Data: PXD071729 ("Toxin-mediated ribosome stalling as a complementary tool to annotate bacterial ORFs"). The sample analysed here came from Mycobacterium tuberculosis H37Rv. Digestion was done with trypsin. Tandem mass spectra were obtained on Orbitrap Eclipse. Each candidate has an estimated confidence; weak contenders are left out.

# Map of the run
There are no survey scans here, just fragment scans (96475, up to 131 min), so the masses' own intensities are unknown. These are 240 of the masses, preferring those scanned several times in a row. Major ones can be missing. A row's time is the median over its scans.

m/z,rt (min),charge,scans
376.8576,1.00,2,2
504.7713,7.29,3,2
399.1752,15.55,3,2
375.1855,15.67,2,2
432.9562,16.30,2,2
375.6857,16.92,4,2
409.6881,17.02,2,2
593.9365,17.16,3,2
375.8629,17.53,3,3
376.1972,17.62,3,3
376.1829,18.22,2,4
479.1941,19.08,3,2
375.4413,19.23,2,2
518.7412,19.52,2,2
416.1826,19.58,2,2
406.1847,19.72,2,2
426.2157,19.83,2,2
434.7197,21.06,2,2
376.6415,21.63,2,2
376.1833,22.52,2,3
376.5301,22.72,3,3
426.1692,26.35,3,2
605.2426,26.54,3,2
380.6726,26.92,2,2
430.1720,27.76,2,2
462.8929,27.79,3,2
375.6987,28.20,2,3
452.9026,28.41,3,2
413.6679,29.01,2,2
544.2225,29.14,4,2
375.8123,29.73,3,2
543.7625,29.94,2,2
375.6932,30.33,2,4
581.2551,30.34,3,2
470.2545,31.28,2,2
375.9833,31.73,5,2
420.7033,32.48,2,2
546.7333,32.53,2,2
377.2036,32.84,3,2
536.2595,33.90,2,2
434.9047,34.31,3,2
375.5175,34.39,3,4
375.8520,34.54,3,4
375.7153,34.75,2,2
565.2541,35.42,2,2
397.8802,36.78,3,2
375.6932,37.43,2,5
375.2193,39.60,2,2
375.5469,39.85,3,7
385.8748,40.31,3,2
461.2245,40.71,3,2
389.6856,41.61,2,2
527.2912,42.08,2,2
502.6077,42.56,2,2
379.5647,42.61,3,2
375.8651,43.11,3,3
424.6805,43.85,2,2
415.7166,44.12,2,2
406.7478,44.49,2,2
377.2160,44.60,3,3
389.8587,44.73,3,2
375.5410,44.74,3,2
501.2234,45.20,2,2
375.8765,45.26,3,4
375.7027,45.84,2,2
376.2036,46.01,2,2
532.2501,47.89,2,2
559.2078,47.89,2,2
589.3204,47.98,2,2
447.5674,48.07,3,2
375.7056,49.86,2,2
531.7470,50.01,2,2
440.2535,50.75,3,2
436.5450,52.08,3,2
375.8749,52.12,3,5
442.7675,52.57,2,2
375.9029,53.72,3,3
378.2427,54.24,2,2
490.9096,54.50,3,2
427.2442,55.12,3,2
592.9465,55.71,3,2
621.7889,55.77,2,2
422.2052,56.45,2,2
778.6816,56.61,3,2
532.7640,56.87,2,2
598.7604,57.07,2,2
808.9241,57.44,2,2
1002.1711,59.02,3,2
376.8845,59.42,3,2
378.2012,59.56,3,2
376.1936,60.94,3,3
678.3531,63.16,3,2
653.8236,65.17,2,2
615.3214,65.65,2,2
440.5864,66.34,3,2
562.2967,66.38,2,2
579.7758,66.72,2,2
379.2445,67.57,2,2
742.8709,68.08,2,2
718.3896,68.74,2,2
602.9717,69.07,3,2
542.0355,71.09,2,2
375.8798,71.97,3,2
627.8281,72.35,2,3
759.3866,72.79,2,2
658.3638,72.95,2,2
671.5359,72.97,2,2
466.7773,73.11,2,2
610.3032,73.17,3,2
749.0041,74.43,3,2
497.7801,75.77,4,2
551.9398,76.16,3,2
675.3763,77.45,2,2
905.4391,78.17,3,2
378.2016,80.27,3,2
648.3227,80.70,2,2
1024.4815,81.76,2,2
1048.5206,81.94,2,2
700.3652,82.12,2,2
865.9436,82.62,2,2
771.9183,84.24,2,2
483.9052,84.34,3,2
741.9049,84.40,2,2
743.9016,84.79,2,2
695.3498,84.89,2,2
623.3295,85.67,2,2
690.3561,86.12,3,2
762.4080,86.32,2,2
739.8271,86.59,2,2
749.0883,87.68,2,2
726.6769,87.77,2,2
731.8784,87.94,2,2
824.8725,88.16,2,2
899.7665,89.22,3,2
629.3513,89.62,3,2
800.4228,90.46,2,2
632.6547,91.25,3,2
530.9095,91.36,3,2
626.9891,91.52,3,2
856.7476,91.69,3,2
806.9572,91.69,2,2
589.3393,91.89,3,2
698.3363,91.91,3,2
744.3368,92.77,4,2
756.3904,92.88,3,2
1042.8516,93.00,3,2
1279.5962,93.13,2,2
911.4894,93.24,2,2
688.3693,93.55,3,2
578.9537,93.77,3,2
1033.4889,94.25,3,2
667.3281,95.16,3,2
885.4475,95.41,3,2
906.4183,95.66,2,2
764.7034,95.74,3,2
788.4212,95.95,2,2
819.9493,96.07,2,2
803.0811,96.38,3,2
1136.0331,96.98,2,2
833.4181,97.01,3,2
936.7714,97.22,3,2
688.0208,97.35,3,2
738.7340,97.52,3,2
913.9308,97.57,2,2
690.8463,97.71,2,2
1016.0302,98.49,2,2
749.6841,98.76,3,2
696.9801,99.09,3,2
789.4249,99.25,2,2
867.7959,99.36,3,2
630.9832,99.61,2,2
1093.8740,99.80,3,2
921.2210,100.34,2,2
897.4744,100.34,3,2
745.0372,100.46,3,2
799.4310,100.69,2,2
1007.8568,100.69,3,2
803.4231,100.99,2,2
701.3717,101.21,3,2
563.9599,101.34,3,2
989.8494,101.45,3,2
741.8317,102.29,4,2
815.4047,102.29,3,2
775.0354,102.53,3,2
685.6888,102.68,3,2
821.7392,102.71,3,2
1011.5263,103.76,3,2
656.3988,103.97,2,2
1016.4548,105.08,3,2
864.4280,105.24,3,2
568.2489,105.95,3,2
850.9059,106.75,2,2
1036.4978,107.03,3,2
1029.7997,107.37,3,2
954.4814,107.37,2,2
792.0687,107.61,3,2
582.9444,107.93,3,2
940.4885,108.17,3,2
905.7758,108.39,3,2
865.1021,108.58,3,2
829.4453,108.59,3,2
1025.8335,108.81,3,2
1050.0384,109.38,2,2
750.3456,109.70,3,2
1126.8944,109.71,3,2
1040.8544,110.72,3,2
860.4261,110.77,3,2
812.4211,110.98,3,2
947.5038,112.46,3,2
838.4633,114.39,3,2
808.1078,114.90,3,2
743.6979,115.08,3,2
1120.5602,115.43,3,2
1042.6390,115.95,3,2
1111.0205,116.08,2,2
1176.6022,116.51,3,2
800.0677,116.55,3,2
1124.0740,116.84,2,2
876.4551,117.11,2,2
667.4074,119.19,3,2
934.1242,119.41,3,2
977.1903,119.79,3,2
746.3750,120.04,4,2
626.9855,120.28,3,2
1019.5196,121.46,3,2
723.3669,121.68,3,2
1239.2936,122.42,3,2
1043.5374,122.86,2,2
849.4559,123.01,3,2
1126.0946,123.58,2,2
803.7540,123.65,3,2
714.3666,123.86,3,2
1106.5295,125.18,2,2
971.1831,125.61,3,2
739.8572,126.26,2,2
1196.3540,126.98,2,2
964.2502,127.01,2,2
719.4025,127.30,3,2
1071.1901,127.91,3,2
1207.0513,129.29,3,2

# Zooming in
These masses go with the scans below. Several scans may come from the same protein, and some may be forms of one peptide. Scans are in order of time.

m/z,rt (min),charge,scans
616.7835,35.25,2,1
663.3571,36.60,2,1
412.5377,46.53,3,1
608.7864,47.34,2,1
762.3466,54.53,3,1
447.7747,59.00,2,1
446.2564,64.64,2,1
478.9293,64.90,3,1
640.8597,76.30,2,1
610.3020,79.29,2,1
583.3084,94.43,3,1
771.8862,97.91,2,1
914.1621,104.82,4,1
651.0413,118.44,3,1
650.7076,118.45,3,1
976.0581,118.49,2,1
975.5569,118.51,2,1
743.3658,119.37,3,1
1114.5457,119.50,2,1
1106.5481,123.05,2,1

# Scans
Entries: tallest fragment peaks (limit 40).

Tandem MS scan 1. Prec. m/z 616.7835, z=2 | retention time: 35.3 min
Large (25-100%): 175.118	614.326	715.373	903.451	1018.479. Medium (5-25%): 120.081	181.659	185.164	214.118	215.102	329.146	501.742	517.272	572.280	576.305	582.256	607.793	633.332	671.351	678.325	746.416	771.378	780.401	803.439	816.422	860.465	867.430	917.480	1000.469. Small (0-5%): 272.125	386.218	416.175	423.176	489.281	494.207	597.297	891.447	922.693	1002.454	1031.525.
Peak assignments: 175.118 [y1+] | 386.218 [y3+] | 572.280 [y5+]
Sequence: AAM(ox)EELGEPNR (confidence 0.90)
Protein: Probable dehydrogenase/reductase (Rv0303, O07230)
Likely also present: GGVDSTTPGAVDR (2+, m/z 616.30): 214.118 [b3+] | 329.146 [b4+] | 416.175 [b5+] | 517.272 [y5+] | 614.326 [y6+] | 715.373 [y7+] | 816.422 [y8+] | 903.451 [y9+] | 1018.479 [y10+]

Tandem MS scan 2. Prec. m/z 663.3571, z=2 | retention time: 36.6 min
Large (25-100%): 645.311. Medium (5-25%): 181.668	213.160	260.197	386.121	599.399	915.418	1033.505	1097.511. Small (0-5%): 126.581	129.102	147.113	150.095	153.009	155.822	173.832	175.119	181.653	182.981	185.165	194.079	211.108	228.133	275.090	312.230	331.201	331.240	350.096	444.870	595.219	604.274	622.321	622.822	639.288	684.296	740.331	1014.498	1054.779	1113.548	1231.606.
Peak assignments: 129.102 [y1-H2O+] | 147.113 [y1+] | 185.165 [a2+] | 213.160 [b2+] | 312.230 [b3+] | 331.201 [y3+] | 915.418 [y9+] | 1014.498 [y10+] | 1113.548 [y11+]
Sequence: IVVVSSGTHDPSK (confidence 0.90)
Protein: Probable dehydrogenase/reductase (Rv0303, O07230)

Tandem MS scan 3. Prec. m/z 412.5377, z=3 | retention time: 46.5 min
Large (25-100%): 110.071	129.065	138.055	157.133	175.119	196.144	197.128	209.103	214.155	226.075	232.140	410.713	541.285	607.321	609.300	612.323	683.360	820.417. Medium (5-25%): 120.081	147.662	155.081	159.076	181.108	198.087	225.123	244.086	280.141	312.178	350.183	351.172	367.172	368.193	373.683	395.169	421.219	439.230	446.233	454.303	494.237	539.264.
Peak assignments: 110.071 [immonium H] | 120.081 [immonium F] | 175.119 [y1+] | 373.683 [y6++] | 609.300 [y5+]
Sequence: QAAAFHGEFTR isolated at M+1 (confidence 0.60)
Protein: PE family protein PE3 (PE3, Q79G04), if the peptide is right

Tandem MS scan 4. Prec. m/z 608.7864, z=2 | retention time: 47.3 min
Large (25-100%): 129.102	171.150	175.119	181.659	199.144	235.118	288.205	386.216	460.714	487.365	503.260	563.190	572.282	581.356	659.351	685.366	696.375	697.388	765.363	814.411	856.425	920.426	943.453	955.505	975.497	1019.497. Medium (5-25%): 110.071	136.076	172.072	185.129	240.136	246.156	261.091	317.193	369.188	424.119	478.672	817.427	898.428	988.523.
Relative to scan 1, the neutral mass is about 15.99 Da lighter. The peaks in common include that scan's y1+, y3+ and y5+.
Peak assignments: 175.119 [y1+] | 369.188 [y3-NH3+] | 386.216 [y3+] | 572.282 [y5+] | 685.366 [y6+] | 814.411 [y7+] | 943.453 [y8+]
Sequence: AAMEELGEPNR (confidence 0.99)
Protein: Probable dehydrogenase/reductase (Rv0303, O07230)
Likely also present: VVVNM(ox)GVGEAAR (2+, m/z 609.32): 199.144 [b2+] | 246.156 [y2+] | 317.193 [y3+] | 503.260 [y5+] | 659.351 [y7+] | 920.426 [y9+] | 1019.497 [y10+]

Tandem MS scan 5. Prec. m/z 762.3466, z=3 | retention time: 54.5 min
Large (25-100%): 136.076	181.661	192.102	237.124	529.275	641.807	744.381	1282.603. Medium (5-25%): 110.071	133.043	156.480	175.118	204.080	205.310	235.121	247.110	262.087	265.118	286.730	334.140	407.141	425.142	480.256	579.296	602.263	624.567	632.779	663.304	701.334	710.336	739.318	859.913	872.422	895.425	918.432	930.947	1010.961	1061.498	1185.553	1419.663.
Peak assignments: 110.071 [immonium H] | 133.043 [immonium C(cam)] | 136.076 [immonium Y] | 175.118 [y1+] | 235.121 [int HP] | 237.124 [a2+] | 247.110 [b2-H2O+] | 262.087 [int TC(cam)] | 265.118 [b2+] | 407.141 [b3-H2O+] | 529.275 [y5+] | 641.807 [y12++] | 701.334 [y13-H2O++] | 710.336 [y13++] | 859.913 [y16++] | 872.422 [y8+] | 895.425 [y17++] | 930.947 [y18++] | 1010.961 [y19++] | 1061.498 [y20++] | 1185.553 [y11+] | 1282.603 [y12+] | 1419.663 [y13+]
Sequence: YTC(cam)AADLAHPPTDQNTPAEGR (confidence 0.99)
Protein: Probable dehydrogenase/reductase (Rv0303, O07230)

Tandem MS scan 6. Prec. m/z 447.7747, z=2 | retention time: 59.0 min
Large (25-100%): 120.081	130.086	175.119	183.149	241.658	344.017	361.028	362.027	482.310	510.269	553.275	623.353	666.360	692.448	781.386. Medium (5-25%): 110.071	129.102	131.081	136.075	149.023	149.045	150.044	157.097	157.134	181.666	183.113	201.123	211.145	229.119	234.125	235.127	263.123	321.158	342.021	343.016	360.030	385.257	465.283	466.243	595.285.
Peak assignments: 175.119 [y1+] | 241.658 [y4++] | 385.257 [y3+] | 465.283 [y4-NH3+] | 482.310 [y4+] | 692.448 [y6+]
Sequence: TTPLPPIR (confidence 0.99)
Protein: Probable dehydrogenase/reductase (Rv0303, O07230)

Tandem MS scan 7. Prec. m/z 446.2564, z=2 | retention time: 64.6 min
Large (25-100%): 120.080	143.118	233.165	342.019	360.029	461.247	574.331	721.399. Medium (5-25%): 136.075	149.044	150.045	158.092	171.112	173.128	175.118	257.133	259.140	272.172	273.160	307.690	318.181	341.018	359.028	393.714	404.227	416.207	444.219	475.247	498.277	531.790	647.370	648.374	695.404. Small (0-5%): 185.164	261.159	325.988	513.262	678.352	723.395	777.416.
Peak assignments: 120.080 [immonium F] | 143.118 [a2+] | 158.092 [y1-NH3+] | 171.112 [b2+] | 175.118 [y1+] | 233.165 [int LF-CO] | 259.140 [y2-NH3+] | 261.159 [int LF] | 318.181 [b3+] | 404.227 [y3+] | 444.219 [y4-NH3+] | 461.247 [y4+] | 574.331 [y5+] | 721.399 [y6+]
Sequence: GLFLGQTR (confidence 0.99)
Protein: Probable O-antigen/lipopolysaccharide transport ATP-binding protein ABC transporter RfbE (rfbE, P72047)

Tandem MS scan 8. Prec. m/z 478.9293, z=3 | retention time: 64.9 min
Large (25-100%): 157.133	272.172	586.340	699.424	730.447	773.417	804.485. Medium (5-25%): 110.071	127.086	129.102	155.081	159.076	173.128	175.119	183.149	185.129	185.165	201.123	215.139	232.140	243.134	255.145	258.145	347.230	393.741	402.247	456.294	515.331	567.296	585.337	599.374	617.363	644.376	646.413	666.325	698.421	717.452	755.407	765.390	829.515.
Peak assignments: 110.071 [immonium H] | 175.119 [y1+] | 255.145 [y2-NH3+] | 272.172 [y2+] | 765.390 [b8+]
Sequence: VSGEHLAALAVDPR (confidence 0.60)
Protein: Probable dehydrogenase/reductase (Rv0303, O07230), if the peptide is right
Likely also present: TGVIEALPR (2+, m/z 478.28): 159.076 [b2+] | 258.145 [b3+] | 456.294 [y4+] | 585.337 [y5+] | 698.421 [y6+]

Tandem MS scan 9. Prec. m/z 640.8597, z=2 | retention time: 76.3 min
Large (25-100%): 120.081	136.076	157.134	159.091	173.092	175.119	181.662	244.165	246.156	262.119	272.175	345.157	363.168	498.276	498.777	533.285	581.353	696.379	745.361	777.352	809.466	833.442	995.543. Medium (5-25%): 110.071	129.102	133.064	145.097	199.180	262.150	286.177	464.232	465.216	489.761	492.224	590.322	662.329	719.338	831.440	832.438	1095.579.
Peak assignments: 110.071 [immonium H] | 145.097 [a2+] | 159.091 [immonium W] | 173.092 [b2+] | 175.119 [y1+] | 286.177 [b3+] | 489.761 [y8-NH3++] | 498.276 [y8++] | 581.353 [y5+] | 696.379 [y6+] | 809.466 [y7+] | 995.543 [y8+]
Sequence: TAIWIDHGVIR (confidence 0.99)
Protein: Probable O-antigen/lipopolysaccharide transport ATP-binding protein ABC transporter RfbE (rfbE, P72047)

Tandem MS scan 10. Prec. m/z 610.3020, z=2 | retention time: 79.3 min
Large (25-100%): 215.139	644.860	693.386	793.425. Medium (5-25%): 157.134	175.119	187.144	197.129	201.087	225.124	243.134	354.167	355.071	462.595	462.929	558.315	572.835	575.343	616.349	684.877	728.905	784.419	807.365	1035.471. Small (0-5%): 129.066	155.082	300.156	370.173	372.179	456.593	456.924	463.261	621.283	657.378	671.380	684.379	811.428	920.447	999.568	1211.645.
Peak assignments: 157.134 [a2+] | 175.119 [y1+] | 300.156 [b3+] | 621.283 [y5+] | 807.365 [y6+] | 920.447 [y7+] | 1035.471 [y8+]
Sequence: ALDLWETSER (confidence 0.90)
Protein: Probable dehydrogenase/reductase (Rv0303, O07230)

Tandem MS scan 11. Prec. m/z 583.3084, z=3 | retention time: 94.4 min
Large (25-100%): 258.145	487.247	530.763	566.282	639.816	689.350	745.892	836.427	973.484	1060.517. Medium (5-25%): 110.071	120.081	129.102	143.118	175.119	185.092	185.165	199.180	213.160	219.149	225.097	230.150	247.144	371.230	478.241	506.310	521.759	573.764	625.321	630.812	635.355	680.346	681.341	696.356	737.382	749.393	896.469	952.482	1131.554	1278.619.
Peak assignments: 110.071 [immonium H] | 120.081 [immonium F] | 175.119 [y1+] | 185.165 [int LV-CO] | 213.160 [int LV] | 219.149 [int VF-CO] | 225.097 [int SH] | 230.150 [a3+] | 247.144 [int VF] | 258.145 [b3+] | 371.230 [b4+] | 478.241 [y8-H2O++] | 487.247 [y8++] | 506.310 [y4+] | 521.759 [y9-H2O++] | 530.763 [y9++] | 566.282 [y10++] | 630.812 [y11-H2O++] | 635.355 [y5+] | 639.816 [y11++] | 680.346 [y12-H2O++] | 689.350 [y12++] | 737.382 [y13-NH3++] | 745.892 [y13++] | 749.393 [y6+] | 836.427 [y7+] | 973.484 [y8+] | 1060.517 [y9+] | 1131.554 [y10+] | 1278.619 [y11+]
Sequence: SGILVFASHSNEFLAR (confidence 0.99)
Protein: Probable O-antigen/lipopolysaccharide transport ATP-binding protein ABC transporter RfbE (rfbE, P72047)

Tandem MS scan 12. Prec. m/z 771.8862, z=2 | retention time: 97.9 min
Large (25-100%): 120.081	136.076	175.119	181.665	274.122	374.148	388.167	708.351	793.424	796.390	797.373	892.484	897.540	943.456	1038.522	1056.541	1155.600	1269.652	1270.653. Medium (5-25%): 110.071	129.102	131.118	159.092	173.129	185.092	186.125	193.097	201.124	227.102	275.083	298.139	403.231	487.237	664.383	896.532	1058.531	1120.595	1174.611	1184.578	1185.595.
Peak assignments: 120.081 [immonium F] | 136.076 [immonium Y] | 175.119 [y1+] | 274.122 [b2+] | 275.083 [int C(cam)N] | 374.148 [int C(cam)NV] | 388.167 [b3+] | 403.231 [y3+] | 487.237 [b4+] | 796.390 [y6+] | 943.456 [y7+] | 1038.522 [y8-H2O+] | 1056.541 [y8+] | 1155.600 [y9+] | 1269.652 [y10+] | 1270.653 [y10+ isotope]
Sequence: LC(cam)NVLFTYELDR (confidence 0.99)
Protein: Probable dehydrogenase/reductase (Rv0303, O07230)

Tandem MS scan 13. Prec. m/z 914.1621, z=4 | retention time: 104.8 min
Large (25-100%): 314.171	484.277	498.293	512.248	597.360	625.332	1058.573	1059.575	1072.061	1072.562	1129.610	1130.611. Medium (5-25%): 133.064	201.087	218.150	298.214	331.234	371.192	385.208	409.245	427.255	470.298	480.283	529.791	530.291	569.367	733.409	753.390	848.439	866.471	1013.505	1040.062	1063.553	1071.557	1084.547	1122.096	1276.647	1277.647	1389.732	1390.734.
Peak assignments: none
Sequence: no confident match
A peptide near this m/z would explain some peaks: EALLAVPGSAAQIQLM(ox)APLDESSVIAK (3+, m/z 913.49): 201.087 [b2+] | 218.150 [y2+] | 314.171 [b3+] | 331.234 [y3+] | 427.255 [b4+] | 498.293 [b5+] | 597.360 [b6+] | 733.409 [y7+] | 848.439 [y8+] | 1058.573 [y10+] | 1129.610 [y11+] | 1276.647 [y12+] | 1389.732 [y13+]

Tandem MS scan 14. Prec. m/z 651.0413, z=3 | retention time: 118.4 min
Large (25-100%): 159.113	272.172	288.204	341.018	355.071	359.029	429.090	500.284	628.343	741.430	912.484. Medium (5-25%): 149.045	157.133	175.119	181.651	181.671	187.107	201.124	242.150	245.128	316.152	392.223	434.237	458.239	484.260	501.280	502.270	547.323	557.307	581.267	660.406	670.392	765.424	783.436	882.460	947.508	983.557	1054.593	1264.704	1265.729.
Peak assignments: 157.133 [a2+] | 175.119 [y1+] | 288.204 [y2+] | 500.284 [y4+] | 502.270 [int PFVGT] | 628.343 [y5+] | 741.430 [y6+] | 765.424 [b8-H2O+] | 783.436 [b8+] | 983.557 [y8+] | 1054.593 [y9+]
Sequence: AIPFVGTPIAELIQPDLR isolated at M+1 (confidence 0.99)
Protein: PE family protein PE3 (PE3, Q79G04)

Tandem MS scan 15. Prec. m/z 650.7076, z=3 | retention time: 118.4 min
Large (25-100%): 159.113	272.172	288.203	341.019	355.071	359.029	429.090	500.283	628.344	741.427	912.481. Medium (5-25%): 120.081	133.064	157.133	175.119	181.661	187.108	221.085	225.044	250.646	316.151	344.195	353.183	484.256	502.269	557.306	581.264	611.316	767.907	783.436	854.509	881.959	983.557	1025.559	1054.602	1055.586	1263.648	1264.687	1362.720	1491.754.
Peak assignments: 120.081 [immonium F] | 157.133 [a2+] | 175.119 [y1+] | 250.646 [y4++] | 288.203 [y2+] | 344.195 [int PFV] | 500.283 [y4+] | 502.269 [int PFVGT] | 611.316 [y5-NH3+] | 628.344 [y5+] | 741.427 [y6+] | 783.436 [b8+] | 854.509 [y7+] | 983.557 [y8+] | 1054.602 [y9+]
Sequence: AIPFVGTPIAELIQPDLR (confidence 0.99)
Protein: PE family protein PE3 (PE3, Q79G04)

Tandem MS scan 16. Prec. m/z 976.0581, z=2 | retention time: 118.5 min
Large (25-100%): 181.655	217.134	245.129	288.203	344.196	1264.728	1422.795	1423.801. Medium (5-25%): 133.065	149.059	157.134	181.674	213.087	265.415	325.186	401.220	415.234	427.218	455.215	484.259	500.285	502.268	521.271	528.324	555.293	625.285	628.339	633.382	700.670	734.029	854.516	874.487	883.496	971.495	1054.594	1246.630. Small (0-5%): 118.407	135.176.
Peak assignments: 157.134 [a2+] | 213.087 [int PD] | 217.134 [int PF-CO] | 245.129 [int PF] | 288.203 [y2+] | 344.196 [int PFV] | 401.220 [int PFVG] | 500.285 [y4+] | 502.268 [int PFVGT] | 528.324 [b5+] | 628.339 [y5+] | 854.516 [y7+] | 874.487 [y16-H2O++] | 883.496 [y16++] | 1054.594 [y9+] | 1264.728 [y11+] | 1422.795 [y13+] | 1423.801 [y13+ isotope]
Sequence: AIPFVGTPIAELIQPDLR isolated at M+1 (confidence 0.90)
Protein: PE family protein PE3 (PE3, Q79G04)

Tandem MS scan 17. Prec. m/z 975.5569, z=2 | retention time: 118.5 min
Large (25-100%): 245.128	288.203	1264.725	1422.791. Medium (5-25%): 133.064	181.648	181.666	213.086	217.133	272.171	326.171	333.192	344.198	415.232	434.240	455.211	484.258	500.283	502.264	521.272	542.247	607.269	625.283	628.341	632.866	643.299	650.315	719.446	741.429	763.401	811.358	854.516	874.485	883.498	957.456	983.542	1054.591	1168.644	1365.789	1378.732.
The same neutral mass as scan 15, in a different charge state and at about the same time. The peaks in common include that scan's y2+, y4+, y5+, y6+, y7+, y8+ and y9+.
Peak assignments: 213.086 [int PD] | 217.133 [int PF-CO] | 245.128 [int PF] | 288.203 [y2+] | 326.171 [int PDL] | 344.198 [int PFV] | 500.283 [y4+] | 502.264 [int PFVGT] | 628.341 [y5+] | 632.866 [y11++] | 741.429 [y6+] | 854.516 [y7+] | 874.485 [y16-H2O++] | 883.498 [y16++] | 983.542 [y8+] | 1054.591 [y9+] | 1264.725 [y11+] | 1365.789 [y12+] | 1422.791 [y13+]
Sequence: AIPFVGTPIAELIQPDLR (confidence 0.99)
Protein: PE family protein PE3 (PE3, Q79G04)

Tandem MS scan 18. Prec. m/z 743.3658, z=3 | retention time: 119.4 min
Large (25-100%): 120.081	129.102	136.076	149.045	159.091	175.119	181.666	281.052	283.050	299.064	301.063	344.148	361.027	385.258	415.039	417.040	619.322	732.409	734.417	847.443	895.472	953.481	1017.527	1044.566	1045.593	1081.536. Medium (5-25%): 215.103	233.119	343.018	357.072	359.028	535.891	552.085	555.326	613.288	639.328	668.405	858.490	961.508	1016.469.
Peak assignments: 120.081 [immonium F] | 136.076 [immonium Y] | 175.119 [y1+] | 215.103 [b2+] | 344.148 [b3+] | 385.258 [y3+] | 555.326 [y5-CH4SO+] | 619.322 [y5+] | 732.409 [y6+] | 895.472 [y7+] | 1081.536 [y9+]
Sequence: VDEIAEFTELGEYLSM(ox)PLR (confidence 0.90)
Protein: Probable O-antigen/lipopolysaccharide transport ATP-binding protein ABC transporter RfbE (rfbE, P72047)

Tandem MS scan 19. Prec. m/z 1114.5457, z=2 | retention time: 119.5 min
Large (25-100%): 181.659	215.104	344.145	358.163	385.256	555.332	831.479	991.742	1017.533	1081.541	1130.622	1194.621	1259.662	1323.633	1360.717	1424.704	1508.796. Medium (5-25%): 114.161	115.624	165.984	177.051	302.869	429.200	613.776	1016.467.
Same neutral mass as scan 18, in a different charge state and at about the same time. Shared peaks include scan 18's b2+, b3+, y3+ and y9+.
Peak assignments: 215.104 [b2+] | 344.145 [b3+] | 358.163 [int DEI] | 385.256 [y3+] | 429.200 [int DEIA] | 831.479 [y7-CH4SO+] | 1016.467 [b9-H2O+] | 1017.533 [y9-CH4SO+] | 1081.541 [y9+] | 1130.622 [y10-CH4SO+] | 1194.621 [y10+] | 1259.662 [y11-CH4SO+] | 1360.717 [y12-CH4SO+] | 1424.704 [y12+]
Sequence: VDEIAEFTELGEYLSM(ox)PLR (confidence 0.90)
Protein: Probable O-antigen/lipopolysaccharide transport ATP-binding protein ABC transporter RfbE (rfbE, P72047)

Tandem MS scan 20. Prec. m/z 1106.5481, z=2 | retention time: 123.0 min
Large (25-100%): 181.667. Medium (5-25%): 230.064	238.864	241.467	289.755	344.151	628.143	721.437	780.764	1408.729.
Peak assignments: 344.151 [b3+] | 1408.729 [y12+]
Sequence: VDEIAEFTELGEYLSMPLR (confidence 0.60)
Protein: Probable O-antigen/lipopolysaccharide transport ATP-binding protein ABC transporter RfbE (rfbE, P72047), if the peptide is right

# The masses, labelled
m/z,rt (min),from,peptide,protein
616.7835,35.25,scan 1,AAM(ox)EELGEPNR,Probable dehydrogenase/reductase (O07230)
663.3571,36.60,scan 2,IVVVSSGTHDPSK,Probable dehydrogenase/reductase (O07230)
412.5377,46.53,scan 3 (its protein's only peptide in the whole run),QAAAFHGEFTR isolated at M+1 (uncertain),"PE3, if the peptide is right (rests on one peptide)"
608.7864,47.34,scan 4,AAMEELGEPNR,Probable dehydrogenase/reductase (O07230)
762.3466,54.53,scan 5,YTC(cam)AADLAHPPTDQNTPAEGR,Probable dehydrogenase/reductase (O07230)
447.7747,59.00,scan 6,TTPLPPIR,Probable dehydrogenase/reductase (O07230)
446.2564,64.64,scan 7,GLFLGQTR,rfbE
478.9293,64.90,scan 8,VSGEHLAALAVDPR (uncertain),"Probable dehydrogenase/reductase (O07230), if the peptide is right"
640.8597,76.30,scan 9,TAIWIDHGVIR,rfbE
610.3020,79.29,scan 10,ALDLWETSER,Probable dehydrogenase/reductase (O07230)
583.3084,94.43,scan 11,SGILVFASHSNEFLAR,rfbE
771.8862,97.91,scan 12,LC(cam)NVLFTYELDR,Probable dehydrogenase/reductase (O07230)
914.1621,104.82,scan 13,unknown,-
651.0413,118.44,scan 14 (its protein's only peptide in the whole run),AIPFVGTPIAELIQPDLR isolated at M+1,PE3 (rests on one peptide)
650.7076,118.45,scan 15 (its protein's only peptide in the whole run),AIPFVGTPIAELIQPDLR,PE3 (rests on one peptide)
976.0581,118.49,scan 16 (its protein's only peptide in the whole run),AIPFVGTPIAELIQPDLR isolated at M+1,PE3 (rests on one peptide)
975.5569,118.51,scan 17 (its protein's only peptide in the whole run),AIPFVGTPIAELIQPDLR,PE3 (rests on one peptide)
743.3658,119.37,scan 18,VDEIAEFTELGEYLSM(ox)PLR,rfbE
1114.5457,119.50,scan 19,VDEIAEFTELGEYLSM(ox)PLR,rfbE
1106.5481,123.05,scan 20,VDEIAEFTELGEYLSMPLR (uncertain),"rfbE, if the peptide is right"

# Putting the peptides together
- Scans 1, 2, 4, 5, 6, 10 and 12: 6 peptides of Probable dehydrogenase/reductase (Rv0303, O07230). These scans cover residues 44-54, 77-84, 133-145, 154-174, 182-193 and 287-296 of its 302 residues. Scan 8 may belong here too.
- Scans 7, 9, 11, 18 and 19: 4 peptides of Probable O-antigen/lipopolysaccharide transport ATP-binding protein ABC transporter RfbE (rfbE, P72047). These scans cover residues 124-131, 138-156, 207-222 and 226-236 of its 273 residues. Scan 20 may belong here too.